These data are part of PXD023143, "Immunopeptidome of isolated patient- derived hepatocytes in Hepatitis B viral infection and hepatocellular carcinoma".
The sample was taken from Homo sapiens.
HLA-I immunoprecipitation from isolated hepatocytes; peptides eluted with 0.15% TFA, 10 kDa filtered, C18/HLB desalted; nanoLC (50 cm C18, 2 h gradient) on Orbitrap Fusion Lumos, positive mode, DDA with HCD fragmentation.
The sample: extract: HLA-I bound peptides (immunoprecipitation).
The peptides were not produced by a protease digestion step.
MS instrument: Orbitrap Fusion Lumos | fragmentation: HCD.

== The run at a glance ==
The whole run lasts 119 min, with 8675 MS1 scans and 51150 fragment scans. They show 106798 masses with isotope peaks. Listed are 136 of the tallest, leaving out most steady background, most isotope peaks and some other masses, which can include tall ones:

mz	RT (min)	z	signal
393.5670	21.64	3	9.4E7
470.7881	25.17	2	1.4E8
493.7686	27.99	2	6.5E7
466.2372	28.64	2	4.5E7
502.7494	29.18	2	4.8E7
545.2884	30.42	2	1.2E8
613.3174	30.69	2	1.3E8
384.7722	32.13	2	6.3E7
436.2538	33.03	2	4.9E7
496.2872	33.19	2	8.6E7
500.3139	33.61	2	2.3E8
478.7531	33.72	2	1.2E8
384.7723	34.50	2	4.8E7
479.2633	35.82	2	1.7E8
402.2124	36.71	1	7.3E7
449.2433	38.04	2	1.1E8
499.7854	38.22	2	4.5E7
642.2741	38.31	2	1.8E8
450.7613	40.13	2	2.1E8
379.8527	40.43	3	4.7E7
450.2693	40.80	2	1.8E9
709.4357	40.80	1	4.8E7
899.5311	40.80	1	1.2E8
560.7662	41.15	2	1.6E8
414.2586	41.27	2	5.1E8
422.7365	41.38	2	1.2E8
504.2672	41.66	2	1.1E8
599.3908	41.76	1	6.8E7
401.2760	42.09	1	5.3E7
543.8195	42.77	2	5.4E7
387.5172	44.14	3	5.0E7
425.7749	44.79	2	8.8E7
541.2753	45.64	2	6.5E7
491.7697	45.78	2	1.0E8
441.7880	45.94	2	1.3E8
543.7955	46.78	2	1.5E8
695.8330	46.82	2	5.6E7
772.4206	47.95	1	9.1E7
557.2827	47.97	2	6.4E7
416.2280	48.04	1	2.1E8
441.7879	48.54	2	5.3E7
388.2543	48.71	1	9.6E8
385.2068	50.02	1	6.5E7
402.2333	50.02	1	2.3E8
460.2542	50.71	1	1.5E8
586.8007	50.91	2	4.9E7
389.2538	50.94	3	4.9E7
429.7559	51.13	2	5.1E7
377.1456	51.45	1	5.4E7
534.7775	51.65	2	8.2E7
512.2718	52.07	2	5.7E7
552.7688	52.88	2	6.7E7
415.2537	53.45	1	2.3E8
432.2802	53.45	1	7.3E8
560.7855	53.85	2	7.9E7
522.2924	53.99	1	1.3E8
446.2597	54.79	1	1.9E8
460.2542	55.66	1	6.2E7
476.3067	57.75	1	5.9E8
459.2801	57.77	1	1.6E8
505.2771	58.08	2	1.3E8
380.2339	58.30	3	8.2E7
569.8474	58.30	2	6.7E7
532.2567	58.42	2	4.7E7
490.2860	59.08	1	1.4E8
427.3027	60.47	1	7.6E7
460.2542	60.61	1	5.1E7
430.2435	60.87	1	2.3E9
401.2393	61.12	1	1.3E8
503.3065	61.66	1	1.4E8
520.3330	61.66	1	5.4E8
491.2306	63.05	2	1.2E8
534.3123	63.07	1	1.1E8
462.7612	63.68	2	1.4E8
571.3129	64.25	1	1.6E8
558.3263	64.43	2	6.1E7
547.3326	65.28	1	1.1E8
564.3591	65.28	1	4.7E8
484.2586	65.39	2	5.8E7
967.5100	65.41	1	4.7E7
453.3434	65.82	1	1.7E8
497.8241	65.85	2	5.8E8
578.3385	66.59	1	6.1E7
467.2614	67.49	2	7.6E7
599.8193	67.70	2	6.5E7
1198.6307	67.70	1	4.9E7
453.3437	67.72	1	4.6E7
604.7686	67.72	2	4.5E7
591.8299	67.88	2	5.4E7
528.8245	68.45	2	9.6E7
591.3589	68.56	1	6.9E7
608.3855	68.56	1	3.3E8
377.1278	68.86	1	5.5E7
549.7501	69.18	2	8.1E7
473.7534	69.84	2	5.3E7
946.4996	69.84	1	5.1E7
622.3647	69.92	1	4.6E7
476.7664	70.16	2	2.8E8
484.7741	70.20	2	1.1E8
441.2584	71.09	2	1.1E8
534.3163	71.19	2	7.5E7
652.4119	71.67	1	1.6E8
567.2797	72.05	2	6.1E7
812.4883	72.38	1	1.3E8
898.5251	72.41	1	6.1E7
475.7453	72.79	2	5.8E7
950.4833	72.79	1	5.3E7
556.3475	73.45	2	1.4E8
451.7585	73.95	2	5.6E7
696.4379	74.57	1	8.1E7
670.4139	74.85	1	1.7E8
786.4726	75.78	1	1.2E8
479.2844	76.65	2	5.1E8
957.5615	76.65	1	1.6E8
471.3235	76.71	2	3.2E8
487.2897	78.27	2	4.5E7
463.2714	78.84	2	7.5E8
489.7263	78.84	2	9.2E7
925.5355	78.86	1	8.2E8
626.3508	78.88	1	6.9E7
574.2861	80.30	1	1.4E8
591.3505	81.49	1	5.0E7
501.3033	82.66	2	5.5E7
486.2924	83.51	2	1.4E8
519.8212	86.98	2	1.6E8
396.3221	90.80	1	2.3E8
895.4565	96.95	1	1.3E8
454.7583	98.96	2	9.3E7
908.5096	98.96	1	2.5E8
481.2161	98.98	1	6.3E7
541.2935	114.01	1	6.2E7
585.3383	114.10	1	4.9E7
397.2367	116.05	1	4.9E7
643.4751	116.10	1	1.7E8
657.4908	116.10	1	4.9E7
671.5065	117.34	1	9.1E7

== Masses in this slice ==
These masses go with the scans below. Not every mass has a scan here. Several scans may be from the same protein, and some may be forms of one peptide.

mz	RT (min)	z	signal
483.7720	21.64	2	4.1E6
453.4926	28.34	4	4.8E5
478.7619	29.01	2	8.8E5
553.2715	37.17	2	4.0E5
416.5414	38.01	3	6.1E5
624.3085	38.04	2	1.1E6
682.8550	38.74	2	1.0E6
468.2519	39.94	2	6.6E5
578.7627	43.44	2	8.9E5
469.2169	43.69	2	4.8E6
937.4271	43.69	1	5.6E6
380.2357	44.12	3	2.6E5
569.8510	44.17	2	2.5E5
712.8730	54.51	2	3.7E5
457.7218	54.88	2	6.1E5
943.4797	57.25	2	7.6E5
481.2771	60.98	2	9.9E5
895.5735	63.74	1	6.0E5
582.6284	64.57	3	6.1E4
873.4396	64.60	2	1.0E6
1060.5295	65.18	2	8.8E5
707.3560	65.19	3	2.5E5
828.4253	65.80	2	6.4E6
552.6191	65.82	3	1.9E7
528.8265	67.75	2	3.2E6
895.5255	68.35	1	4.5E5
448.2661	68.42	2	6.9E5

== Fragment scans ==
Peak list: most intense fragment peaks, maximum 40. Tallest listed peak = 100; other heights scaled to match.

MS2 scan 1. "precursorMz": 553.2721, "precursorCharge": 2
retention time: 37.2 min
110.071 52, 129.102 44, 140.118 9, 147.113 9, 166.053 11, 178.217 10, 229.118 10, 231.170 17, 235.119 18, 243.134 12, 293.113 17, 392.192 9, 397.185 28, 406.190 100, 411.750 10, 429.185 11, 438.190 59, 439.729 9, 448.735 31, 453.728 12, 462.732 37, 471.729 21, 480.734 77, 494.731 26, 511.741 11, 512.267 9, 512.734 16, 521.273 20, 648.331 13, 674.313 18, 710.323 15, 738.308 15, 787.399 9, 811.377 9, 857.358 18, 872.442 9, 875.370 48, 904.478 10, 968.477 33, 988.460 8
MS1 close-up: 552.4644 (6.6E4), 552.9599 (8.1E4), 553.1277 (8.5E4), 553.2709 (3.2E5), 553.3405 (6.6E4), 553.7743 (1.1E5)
Fragment ions: 231.170 -> y2 | 968.477 -> y8 | 235.119 -> b2 | 875.370 -> b7 | 438.190 -> b7++ | 988.460 -> b8 | 494.731 -> b8++ | 904.478 -> y8-CH4SO | 710.323 -> b6-H2O | 811.377 -> b7-CH4SO | 857.358 -> b7-H2O | 429.185 -> b7-H2O++ | 521.273 -> precursor-CH4SO++ | 738.308 -> internal PKYSDM(+15.99) | 110.071 -> immonium H
Suggested sequence: HPKYSDM(+15.99)IV (0.99)

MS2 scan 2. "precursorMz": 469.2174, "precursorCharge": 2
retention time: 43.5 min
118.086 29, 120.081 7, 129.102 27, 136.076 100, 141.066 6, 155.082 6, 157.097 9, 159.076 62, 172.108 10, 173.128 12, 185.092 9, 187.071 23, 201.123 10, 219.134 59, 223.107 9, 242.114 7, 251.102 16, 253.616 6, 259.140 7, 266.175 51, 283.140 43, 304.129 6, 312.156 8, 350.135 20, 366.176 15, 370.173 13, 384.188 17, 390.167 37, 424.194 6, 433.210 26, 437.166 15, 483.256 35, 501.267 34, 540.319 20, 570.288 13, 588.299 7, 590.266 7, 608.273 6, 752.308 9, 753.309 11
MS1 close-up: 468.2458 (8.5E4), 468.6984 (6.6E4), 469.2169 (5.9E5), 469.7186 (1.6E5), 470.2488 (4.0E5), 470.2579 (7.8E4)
Fragment ions: 118.086 -> y1 | 219.134 -> y2 | 501.267 -> y5 | 588.299 -> y6 | 187.071 -> b2 | 350.135 -> b3 | 437.166 -> b4 | 201.123 -> y2-H2O | 483.256 -> y5-H2O | 570.288 -> y6-H2O | 159.076 -> a2 | 155.082 -> internal PG | 157.097 -> internal SP-CO | 185.092 -> internal SP | 223.107 -> internal YS-CO | 242.114 -> internal SPG | 251.102 -> internal YS | 283.140 -> internal PGQ | 370.173 -> internal SPGQ | 384.188 -> internal PGQT | 136.076 -> immonium Y
Suggested sequence: DAYSPGQTV (0.99)

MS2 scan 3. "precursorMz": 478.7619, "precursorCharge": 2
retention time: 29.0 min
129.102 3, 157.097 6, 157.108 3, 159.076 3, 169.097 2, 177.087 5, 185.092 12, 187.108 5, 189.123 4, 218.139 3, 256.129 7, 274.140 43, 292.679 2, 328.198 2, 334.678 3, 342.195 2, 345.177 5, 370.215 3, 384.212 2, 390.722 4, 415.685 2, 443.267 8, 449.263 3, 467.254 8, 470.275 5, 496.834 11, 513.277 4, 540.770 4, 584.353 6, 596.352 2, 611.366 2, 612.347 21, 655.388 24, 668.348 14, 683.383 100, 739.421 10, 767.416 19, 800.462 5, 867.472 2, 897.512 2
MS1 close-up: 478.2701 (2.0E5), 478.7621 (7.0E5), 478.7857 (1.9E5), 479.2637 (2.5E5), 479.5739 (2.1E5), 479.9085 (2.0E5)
Fragment ions: 177.087 -> y2 | 274.140 -> y3 | 345.177 -> y4 | 185.092 -> b2 | 513.277 -> b5 | 612.347 -> b6 | 683.383 -> b7 | 342.195 -> b7++ | 390.722 -> b8++ | 867.472 -> b9 | 159.076 -> y2-H2O | 256.129 -> y3-H2O | 157.097 -> a2 | 584.353 -> a6 | 655.388 -> a7 | 169.097 -> internal AP | 596.352 -> internal PRTAVA
Suggested sequence: SPRTAVAPSA (0.98)

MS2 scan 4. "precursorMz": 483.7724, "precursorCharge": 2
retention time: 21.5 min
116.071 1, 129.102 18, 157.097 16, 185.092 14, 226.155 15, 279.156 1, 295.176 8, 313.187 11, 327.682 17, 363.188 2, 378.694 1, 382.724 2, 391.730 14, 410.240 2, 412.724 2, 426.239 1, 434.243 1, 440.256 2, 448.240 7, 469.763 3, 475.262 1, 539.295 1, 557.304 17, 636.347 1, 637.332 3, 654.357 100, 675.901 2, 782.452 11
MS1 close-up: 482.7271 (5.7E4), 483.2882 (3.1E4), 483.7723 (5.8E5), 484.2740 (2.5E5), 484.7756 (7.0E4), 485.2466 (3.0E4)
Fragment ions: 116.071 -> y1 | 557.304 -> y5 | 279.156 -> y5++ | 654.357 -> y6 | 327.682 -> y6++ | 782.452 -> y7 | 391.730 -> y7++ | 440.256 -> y8++ | 185.092 -> b2 | 313.187 -> b3 | 410.240 -> b4 | 382.724 -> b7++ | 426.239 -> b8++ | 539.295 -> y5-H2O | 636.347 -> y6-H2O | 637.332 -> y6-NH3 | 295.176 -> b3-H2O | 157.097 -> a2 | 475.262 -> precursor-NH3++ | 226.155 -> internal PK
Suggested sequence: SPKPPTRSP (0.99)

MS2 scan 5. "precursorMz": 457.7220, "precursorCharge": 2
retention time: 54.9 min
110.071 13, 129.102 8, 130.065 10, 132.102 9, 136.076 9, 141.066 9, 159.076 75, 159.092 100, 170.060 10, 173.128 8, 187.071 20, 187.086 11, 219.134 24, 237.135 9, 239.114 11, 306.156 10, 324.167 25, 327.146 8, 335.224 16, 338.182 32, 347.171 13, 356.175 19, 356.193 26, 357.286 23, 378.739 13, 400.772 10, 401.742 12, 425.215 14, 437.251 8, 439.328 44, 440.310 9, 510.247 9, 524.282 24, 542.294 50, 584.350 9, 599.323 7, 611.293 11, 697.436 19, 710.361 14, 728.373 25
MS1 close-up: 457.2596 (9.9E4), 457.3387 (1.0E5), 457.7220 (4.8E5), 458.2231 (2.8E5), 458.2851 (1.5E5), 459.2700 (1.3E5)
Fragment ions: 219.134 -> y2 | 356.193 -> y3 | 542.294 -> y5 | 728.373 -> y6 | 187.071 -> b2 | 338.182 -> y3-H2O | 437.251 -> y4-H2O | 524.282 -> y5-H2O | 710.361 -> y6-H2O | 159.076 -> a2 | 237.135 -> internal VH | 239.114 -> internal HT | 306.156 -> internal SVH-H2O | 324.167 -> internal SVH | 425.215 -> internal SVHT | 510.247 -> internal WSVH | 110.071 -> immonium H | 159.092 -> immonium W
Suggested sequence: DAWSVHTV (0.90); alternatively ADVSWHSL (0.05)

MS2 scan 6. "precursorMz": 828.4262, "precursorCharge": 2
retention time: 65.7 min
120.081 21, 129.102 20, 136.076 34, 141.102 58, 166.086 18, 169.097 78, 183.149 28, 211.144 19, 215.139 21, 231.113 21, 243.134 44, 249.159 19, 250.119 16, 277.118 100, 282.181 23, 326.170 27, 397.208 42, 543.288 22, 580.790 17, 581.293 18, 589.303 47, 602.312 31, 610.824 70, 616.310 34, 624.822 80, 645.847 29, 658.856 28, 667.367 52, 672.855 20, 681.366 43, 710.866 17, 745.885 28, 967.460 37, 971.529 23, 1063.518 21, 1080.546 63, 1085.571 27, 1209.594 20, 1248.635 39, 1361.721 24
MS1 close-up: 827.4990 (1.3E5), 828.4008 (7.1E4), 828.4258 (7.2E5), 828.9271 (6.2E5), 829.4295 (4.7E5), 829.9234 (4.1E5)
Fragment ions: 166.086 -> y1 | 169.097 -> b2 | 282.181 -> b3 | 397.208 -> b4 | 971.529 -> b9 | 1085.571 -> b10 | 543.288 -> b10++ | 1248.635 -> b11 | 624.822 -> b11++ | 1361.721 -> b12 | 681.366 -> b12++ | 745.885 -> b13++ | 277.118 -> y2-H2O | 616.310 -> b11-NH3++ | 672.855 -> b12-NH3++ | 141.102 -> a2 | 183.149 -> internal PI-CO | 211.144 -> internal PI | 215.139 -> internal IE-CO | 243.134 -> internal IE | 326.170 -> internal PID | 120.081 -> immonium F | 136.076 -> immonium Y
Suggested sequence: APIDKKGNFNYIEF (0.99)

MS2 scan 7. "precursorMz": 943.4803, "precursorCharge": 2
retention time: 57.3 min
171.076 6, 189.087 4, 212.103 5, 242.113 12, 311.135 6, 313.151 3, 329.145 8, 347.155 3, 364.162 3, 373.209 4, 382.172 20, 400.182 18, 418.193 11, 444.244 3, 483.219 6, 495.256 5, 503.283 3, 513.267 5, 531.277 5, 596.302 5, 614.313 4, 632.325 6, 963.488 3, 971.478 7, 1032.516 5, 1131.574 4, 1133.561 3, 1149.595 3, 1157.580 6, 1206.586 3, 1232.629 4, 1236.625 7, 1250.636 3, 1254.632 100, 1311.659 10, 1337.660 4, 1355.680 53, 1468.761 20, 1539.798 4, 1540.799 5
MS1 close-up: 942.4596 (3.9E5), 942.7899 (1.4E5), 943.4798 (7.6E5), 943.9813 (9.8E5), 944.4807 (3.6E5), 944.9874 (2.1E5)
Fragment ions: 971.478 -> y9 | 1157.580 -> y11 | 1254.632 -> y12 | 1355.680 -> y13 | 1468.761 -> y14 | 1539.798 -> y15 | 189.087 -> b2 | 347.155 -> b4 | 418.193 -> b5 | 531.277 -> b6 | 632.325 -> b7 | 1236.625 -> y12-H2O | 1337.660 -> y13-H2O | 171.076 -> b2-H2O | 242.113 -> b3-H2O | 329.145 -> b4-H2O | 400.182 -> b5-H2O | 513.267 -> b6-H2O | 614.313 -> b7-H2O | 503.283 -> a6 | 373.209 -> internal SAIT | 1540.799 -> y15 iso1
Suggested sequence: STASAITPSVSRTSFTSVS (0.90)

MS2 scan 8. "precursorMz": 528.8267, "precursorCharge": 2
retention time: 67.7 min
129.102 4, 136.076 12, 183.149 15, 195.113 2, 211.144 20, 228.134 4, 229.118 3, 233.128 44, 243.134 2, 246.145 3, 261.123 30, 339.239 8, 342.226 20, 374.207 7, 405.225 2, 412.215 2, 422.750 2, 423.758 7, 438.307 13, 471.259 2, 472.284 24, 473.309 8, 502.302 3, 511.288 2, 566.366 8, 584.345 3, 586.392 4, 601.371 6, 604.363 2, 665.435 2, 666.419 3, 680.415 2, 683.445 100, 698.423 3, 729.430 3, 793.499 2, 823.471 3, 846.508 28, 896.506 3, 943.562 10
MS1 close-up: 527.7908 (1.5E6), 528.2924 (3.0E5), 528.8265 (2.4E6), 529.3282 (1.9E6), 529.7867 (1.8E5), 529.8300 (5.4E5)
Fragment ions: 246.145 -> y2 | 473.309 -> y4 | 586.392 -> y5 | 683.445 -> y6 | 342.226 -> y6++ | 846.508 -> y7 | 423.758 -> y7++ | 943.562 -> y8 | 472.284 -> y8++ | 211.144 -> b2 | 374.207 -> b3 | 471.259 -> b4 | 584.345 -> b5 | 228.134 -> y2-H2O | 229.118 -> y2-NH3 | 666.419 -> y6-NH3 | 793.499 -> b7-H2O | 183.149 -> a2 | 233.128 -> internal PY-CO | 261.123 -> internal PY | 339.239 -> internal PIK | 438.307 -> internal PIKV | 502.302 -> internal YPIK | 566.366 -> internal PIKVQ | 698.423 -> internal PYPIKV | 136.076 -> immonium Y
Suggested sequence: IPYPIKVQV (0.99)

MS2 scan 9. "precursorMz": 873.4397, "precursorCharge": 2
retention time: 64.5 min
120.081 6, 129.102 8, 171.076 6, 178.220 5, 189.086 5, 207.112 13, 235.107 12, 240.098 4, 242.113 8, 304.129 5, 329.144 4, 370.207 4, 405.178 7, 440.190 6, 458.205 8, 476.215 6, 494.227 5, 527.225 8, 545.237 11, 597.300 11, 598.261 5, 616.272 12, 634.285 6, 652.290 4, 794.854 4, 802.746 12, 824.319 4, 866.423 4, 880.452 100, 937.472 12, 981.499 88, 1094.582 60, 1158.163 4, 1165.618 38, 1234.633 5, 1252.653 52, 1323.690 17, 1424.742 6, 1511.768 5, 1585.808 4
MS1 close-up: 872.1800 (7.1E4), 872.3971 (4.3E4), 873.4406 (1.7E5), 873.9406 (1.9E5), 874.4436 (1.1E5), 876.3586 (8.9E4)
Fragment ions: 597.300 -> y5 | 880.452 -> y8 | 981.499 -> y9 | 1094.582 -> y10 | 1165.618 -> y11 | 1252.653 -> y12 | 1323.690 -> y13 | 1424.742 -> y14 | 1511.768 -> y15 | 235.107 -> b2 | 494.227 -> b5 | 652.290 -> b7 | 866.423 -> b9 | 1234.633 -> y12-H2O | 304.129 -> b3-H2O | 405.178 -> b4-H2O | 476.215 -> b5-H2O | 634.285 -> b7-H2O | 207.112 -> a2 | 171.076 -> internal ST-H2O | 189.086 -> internal ST | 120.081 -> immonium F
Suggested sequence: SFSTASAITPSVSRTSF (0.99)

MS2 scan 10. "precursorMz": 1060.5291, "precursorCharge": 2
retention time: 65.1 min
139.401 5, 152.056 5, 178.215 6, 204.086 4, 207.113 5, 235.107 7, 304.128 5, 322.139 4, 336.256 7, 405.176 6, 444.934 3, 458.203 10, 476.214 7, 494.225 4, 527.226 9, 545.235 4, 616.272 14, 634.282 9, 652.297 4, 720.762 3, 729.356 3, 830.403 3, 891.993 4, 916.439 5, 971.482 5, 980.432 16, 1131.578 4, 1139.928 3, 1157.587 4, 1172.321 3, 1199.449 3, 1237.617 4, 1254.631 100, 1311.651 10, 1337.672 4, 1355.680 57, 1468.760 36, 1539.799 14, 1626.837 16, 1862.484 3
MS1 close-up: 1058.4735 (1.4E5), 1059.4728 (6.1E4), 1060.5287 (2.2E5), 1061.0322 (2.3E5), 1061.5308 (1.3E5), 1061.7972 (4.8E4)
Against scan 7, this peptide measures about 234.10 Da heavier. The peaks in common include that scan's y9, y11, y12, y13, y14 and y15. Moved by the same mass: that scan's b5 to 652.297 (b7 here).
Fragment ions: 971.482 -> y9 | 1157.587 -> y11 | 1254.631 -> y12 | 1355.680 -> y13 | 1468.760 -> y14 | 1539.799 -> y15 | 1626.837 -> y16 | 235.107 -> b2 | 322.139 -> b3 | 494.225 -> b5 | 652.297 -> b7 | 1237.617 -> y12-NH3 | 1337.672 -> y13-H2O | 304.128 -> b3-H2O | 405.176 -> b4-H2O | 476.214 -> b5-H2O | 634.282 -> b7-H2O | 1131.578 -> b12-H2O | 207.113 -> a2
Suggested sequence: SFSTASAITPSVSRTSFTSVS (0.90)

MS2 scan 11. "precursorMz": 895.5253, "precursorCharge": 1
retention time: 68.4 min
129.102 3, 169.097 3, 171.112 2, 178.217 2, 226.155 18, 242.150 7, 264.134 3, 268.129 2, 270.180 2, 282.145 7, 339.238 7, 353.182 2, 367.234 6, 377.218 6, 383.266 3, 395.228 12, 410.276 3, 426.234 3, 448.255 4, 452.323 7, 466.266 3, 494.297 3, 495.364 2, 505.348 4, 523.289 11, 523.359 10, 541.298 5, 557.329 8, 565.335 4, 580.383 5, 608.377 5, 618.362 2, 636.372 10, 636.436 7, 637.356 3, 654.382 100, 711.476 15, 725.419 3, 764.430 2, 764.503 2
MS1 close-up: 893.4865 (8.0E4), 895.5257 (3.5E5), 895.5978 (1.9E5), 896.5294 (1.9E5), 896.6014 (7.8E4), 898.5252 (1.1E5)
Fragment ions: 557.329 -> y5 | 654.382 -> y6 | 725.419 -> y7 | 171.112 -> b2 | 242.150 -> b3 | 523.289 -> b6 | 636.372 -> b7 | 764.430 -> b8 | 637.356 -> y6-NH3 | 618.362 -> b7-H2O | 608.377 -> a7 | 169.097 -> internal AP | 264.134 -> internal PPS-H2O | 282.145 -> internal PPS | 353.182 -> internal APPS | 395.228 -> internal PPSI | 426.234 -> internal PSIQ
Suggested sequence: VAAPPSIQI (0.99)

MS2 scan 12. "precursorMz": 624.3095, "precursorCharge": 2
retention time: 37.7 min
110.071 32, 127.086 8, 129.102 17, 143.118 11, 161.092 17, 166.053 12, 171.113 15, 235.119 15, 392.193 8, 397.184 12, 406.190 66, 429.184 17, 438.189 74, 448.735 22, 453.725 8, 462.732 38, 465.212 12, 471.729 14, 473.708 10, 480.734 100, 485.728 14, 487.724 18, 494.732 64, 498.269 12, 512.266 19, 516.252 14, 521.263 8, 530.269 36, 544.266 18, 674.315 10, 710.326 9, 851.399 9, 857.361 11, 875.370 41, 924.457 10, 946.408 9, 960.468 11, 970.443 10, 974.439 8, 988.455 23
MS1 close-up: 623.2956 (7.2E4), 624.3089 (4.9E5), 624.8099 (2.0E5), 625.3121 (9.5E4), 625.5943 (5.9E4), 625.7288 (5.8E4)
Relative to scan 1, this peptide measures about 142.07 Da heavier. The peaks in common include that scan's b2, b7, b7++, b8 and b8++.
Fragment ions: 161.092 -> y2 | 235.119 -> b2 | 875.370 -> b7 | 438.189 -> b7++ | 988.455 -> b8 | 494.732 -> b8++ | 544.266 -> b9++ | 710.326 -> b6-H2O | 857.361 -> b7-H2O | 429.184 -> b7-H2O++ | 924.457 -> b8-CH4SO | 970.443 -> b8-H2O | 485.728 -> b8-H2O++ | 143.118 -> internal VA-CO | 171.113 -> internal VA | 110.071 -> immonium H
Suggested sequence: HPKYSDM(+15.99)IVAA (0.90)

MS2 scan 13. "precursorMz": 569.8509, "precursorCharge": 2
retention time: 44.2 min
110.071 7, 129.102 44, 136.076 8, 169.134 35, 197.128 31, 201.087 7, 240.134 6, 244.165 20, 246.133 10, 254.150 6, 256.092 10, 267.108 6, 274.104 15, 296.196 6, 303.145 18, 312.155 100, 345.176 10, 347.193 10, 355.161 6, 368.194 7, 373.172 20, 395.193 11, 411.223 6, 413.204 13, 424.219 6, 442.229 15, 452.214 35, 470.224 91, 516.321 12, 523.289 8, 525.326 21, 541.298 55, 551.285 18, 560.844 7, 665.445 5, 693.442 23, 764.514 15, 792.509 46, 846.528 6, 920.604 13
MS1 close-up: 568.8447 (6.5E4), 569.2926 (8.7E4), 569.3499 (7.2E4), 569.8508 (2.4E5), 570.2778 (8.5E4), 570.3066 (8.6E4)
Fragment ions: 347.193 -> y3 | 693.442 -> b7 | 792.509 -> b8 | 920.604 -> b9 | 525.326 -> b10++ | 201.087 -> y2-H2O | 516.321 -> b10-H2O++ | 665.445 -> a7 | 764.514 -> a8 | 560.844 -> precursor-H2O++
Suggested sequence: RPALVGVVKEA (0.90)

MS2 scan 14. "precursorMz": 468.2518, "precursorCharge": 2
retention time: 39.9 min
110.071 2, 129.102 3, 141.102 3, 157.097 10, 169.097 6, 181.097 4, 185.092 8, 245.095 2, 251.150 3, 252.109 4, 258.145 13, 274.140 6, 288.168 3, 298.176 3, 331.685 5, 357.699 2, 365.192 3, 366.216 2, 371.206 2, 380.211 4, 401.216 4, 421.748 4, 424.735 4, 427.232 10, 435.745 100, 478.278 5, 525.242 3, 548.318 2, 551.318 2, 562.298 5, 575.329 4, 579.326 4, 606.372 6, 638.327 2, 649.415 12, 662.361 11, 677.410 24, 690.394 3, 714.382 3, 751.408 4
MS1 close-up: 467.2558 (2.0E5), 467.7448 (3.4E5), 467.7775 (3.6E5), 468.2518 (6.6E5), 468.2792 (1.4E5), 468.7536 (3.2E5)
Fragment ions: 274.140 -> y3 | 525.242 -> y5 | 638.327 -> y6 | 751.408 -> y7 | 424.735 -> y8++ | 185.092 -> b2 | 298.176 -> b3 | 548.318 -> b5 | 662.361 -> b6 | 331.685 -> b6++ | 380.211 -> b7++ | 371.206 -> b7-H2O++ | 157.097 -> a2 | 365.192 -> internal LHN | 478.278 -> internal LLHN | 575.329 -> internal PLLHN | 110.071 -> immonium H
Suggested sequence: SPLLHNPSA (0.99)

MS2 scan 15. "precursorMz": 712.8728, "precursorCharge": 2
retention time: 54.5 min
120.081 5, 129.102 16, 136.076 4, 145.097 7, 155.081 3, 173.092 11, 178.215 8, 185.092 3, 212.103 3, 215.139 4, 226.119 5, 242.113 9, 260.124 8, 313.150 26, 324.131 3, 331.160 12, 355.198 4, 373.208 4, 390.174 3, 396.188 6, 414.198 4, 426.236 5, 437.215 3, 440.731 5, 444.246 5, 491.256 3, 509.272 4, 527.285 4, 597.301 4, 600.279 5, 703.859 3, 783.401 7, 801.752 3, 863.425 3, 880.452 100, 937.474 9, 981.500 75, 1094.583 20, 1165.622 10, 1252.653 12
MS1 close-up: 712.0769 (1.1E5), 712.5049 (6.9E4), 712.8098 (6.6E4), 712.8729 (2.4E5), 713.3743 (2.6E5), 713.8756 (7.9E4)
Compared with scan 9, the neutral mass is about 321.13 Da lighter. The peaks in common include that scan's y5, y8, y9, y10, y11 and y12. Shifted by that mass: scan 9's b5 to 173.092 (b2 here), b7 to 331.160 (b4 here).
Fragment ions: 597.301 -> y5 | 783.401 -> y7 | 880.452 -> y8 | 440.731 -> y8++ | 981.500 -> y9 | 491.256 -> y9++ | 1094.583 -> y10 | 1165.622 -> y11 | 1252.653 -> y12 | 173.092 -> b2 | 260.124 -> b3 | 331.160 -> b4 | 444.246 -> b5 | 863.425 -> y8-NH3 | 155.081 -> b2-H2O | 242.113 -> b3-H2O | 313.150 -> b4-H2O | 426.236 -> b5-H2O | 527.285 -> b6-H2O | 145.097 -> a2 | 185.092 -> internal PS | 215.139 -> internal IT | 373.208 -> internal SAIT | 120.081 -> immonium F
Suggested sequence: TASAITPSVSRTSF (0.99)

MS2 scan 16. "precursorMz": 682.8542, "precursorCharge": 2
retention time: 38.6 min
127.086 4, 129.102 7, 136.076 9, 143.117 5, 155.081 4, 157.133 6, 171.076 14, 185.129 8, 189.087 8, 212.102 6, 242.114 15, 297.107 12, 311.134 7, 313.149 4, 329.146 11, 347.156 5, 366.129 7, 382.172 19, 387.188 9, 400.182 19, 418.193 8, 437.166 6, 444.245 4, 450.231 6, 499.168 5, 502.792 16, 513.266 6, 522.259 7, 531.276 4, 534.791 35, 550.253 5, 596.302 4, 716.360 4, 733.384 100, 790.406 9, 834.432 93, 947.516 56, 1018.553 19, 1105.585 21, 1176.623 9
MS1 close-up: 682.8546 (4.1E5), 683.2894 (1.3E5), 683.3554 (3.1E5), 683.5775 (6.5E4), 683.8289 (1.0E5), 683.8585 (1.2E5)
Compared with scan 7, this peptide measures about 521.25 Da lighter. The peaks in common include scan 7's b2, b4, b5 and b6. Shifted by that mass: that scan's y9 to 450.231 (y4 here), y12 to 733.384 (y7 here), y13 to 834.432 (y8 here), y14 to 947.516 (y9 here), y15 to 1018.553 (y10 here).
Fragment ions: 450.231 -> y4 | 733.384 -> y7 | 834.432 -> y8 | 947.516 -> y9 | 1018.553 -> y10 | 1105.585 -> y11 | 1176.623 -> y12 | 189.087 -> b2 | 347.156 -> b4 | 418.193 -> b5 | 531.276 -> b6 | 716.360 -> y7-NH3 | 171.076 -> b2-H2O | 242.114 -> b3-H2O | 329.146 -> b4-H2O | 400.182 -> b5-H2O | 513.266 -> b6-H2O | 157.133 -> internal AI-CO | 185.129 -> internal AI
Suggested sequence: STASAITPSVSRTS (0.99)

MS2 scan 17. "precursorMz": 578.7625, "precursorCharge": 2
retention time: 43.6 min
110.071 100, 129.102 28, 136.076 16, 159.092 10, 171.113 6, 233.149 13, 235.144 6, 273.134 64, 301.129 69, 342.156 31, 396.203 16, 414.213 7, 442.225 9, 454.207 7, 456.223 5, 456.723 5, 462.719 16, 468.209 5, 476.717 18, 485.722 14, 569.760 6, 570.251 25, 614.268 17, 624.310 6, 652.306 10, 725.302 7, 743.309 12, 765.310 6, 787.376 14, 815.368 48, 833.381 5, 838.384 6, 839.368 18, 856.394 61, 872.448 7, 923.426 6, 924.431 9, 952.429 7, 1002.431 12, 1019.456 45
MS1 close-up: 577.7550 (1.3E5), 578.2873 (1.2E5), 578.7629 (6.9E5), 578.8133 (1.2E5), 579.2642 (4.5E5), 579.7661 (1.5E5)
Fragment ions: 342.156 -> y2 | 614.268 -> y5 | 743.309 -> y6 | 856.394 -> y7 | 1019.456 -> y8 | 301.129 -> b2 | 414.213 -> b3 | 815.368 -> b7 | 952.429 -> b8 | 476.717 -> b8++ | 725.302 -> y6-H2O | 838.384 -> y7-H2O | 839.368 -> y7-NH3 | 1002.431 -> y8-NH3 | 396.203 -> b3-H2O | 273.134 -> a2 | 787.376 -> a7 | 924.431 -> a8 | 569.760 -> precursor-H2O++ | 570.251 -> precursor-NH3++ | 110.071 -> immonium H | 136.076 -> immonium Y | 159.092 -> immonium W
Suggested sequence: HYLETGNHW (0.99)

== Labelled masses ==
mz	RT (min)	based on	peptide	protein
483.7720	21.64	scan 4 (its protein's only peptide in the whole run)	SPKPPTRSP	ARHGAP17 (rests on one peptide)
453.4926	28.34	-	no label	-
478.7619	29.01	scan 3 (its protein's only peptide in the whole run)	SPRTAVAPSA	SRRM2 (rests on one peptide)
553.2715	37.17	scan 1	HPKYSDM(+15.99)IV	H1-0
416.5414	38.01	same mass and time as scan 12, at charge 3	HPKYSDM(+15.99)IVAA	H1-0
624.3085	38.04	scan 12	HPKYSDM(+15.99)IVAA	H1-0
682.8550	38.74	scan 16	STASAITPSVSRTS	KRT5 (or a close relative), a contaminant
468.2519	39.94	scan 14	SPLLHNPSA	PGM2
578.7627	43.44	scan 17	HYLETGNHW	C5
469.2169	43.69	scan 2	DAYSPGQTV	C5
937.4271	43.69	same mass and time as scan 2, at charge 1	DAYSPGQTV	C5
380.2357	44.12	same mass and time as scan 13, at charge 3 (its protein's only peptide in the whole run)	RPALVGVVKEA	GRPEL1 (rests on one peptide)
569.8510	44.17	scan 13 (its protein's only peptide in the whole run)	RPALVGVVKEA	GRPEL1 (rests on one peptide)
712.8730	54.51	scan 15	TASAITPSVSRTSF	KRT5 (or a close relative), a contaminant
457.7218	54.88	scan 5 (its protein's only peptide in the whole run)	DAWSVHTV	TTC38 (rests on one peptide)
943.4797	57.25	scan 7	STASAITPSVSRTSFTSVS	KRT5 (or a close relative), a contaminant
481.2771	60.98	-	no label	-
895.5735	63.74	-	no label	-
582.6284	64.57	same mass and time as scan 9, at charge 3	SFSTASAITPSVSRTSF	KRT5 (or a close relative), a contaminant
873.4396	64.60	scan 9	SFSTASAITPSVSRTSF	KRT5 (or a close relative), a contaminant
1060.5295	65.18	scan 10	SFSTASAITPSVSRTSFTSVS	KRT5 (or a close relative), a contaminant
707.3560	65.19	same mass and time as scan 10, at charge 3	SFSTASAITPSVSRTSFTSVS	KRT5 (or a close relative), a contaminant
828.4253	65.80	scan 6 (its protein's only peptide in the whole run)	APIDKKGNFNYIEF	MYL12A (or a close relative) (rests on one peptide)
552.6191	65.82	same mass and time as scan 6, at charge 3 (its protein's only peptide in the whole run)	APIDKKGNFNYIEF	MYL12A (or a close relative) (rests on one peptide)
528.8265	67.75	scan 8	IPYPIKVQV	C5
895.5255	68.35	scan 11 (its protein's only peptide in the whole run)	VAAPPSIQI	IFT43 (rests on one peptide)
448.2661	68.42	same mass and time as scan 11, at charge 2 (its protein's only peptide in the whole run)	VAAPPSIQI	IFT43 (rests on one peptide)

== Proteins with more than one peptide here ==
- Scans 1 and 12: 2 peptides of Histone H1.0 (H1-0, P07305). These scans cover residues 25-35 of its 194 residues.
- Scans 2, 8 and 17: 3 peptides of Complement C5 (C5, P01031). These scans cover residues 367-375, 580-588 and 1023-1031 of its 1676 residues.
- Scans 7, 9, 10, 15 and 16: 5 peptides of Keratin, type II cytoskeletal 5 (KRT5, P13647), a common contaminant. These scans cover residues 16-36 of its 590 residues.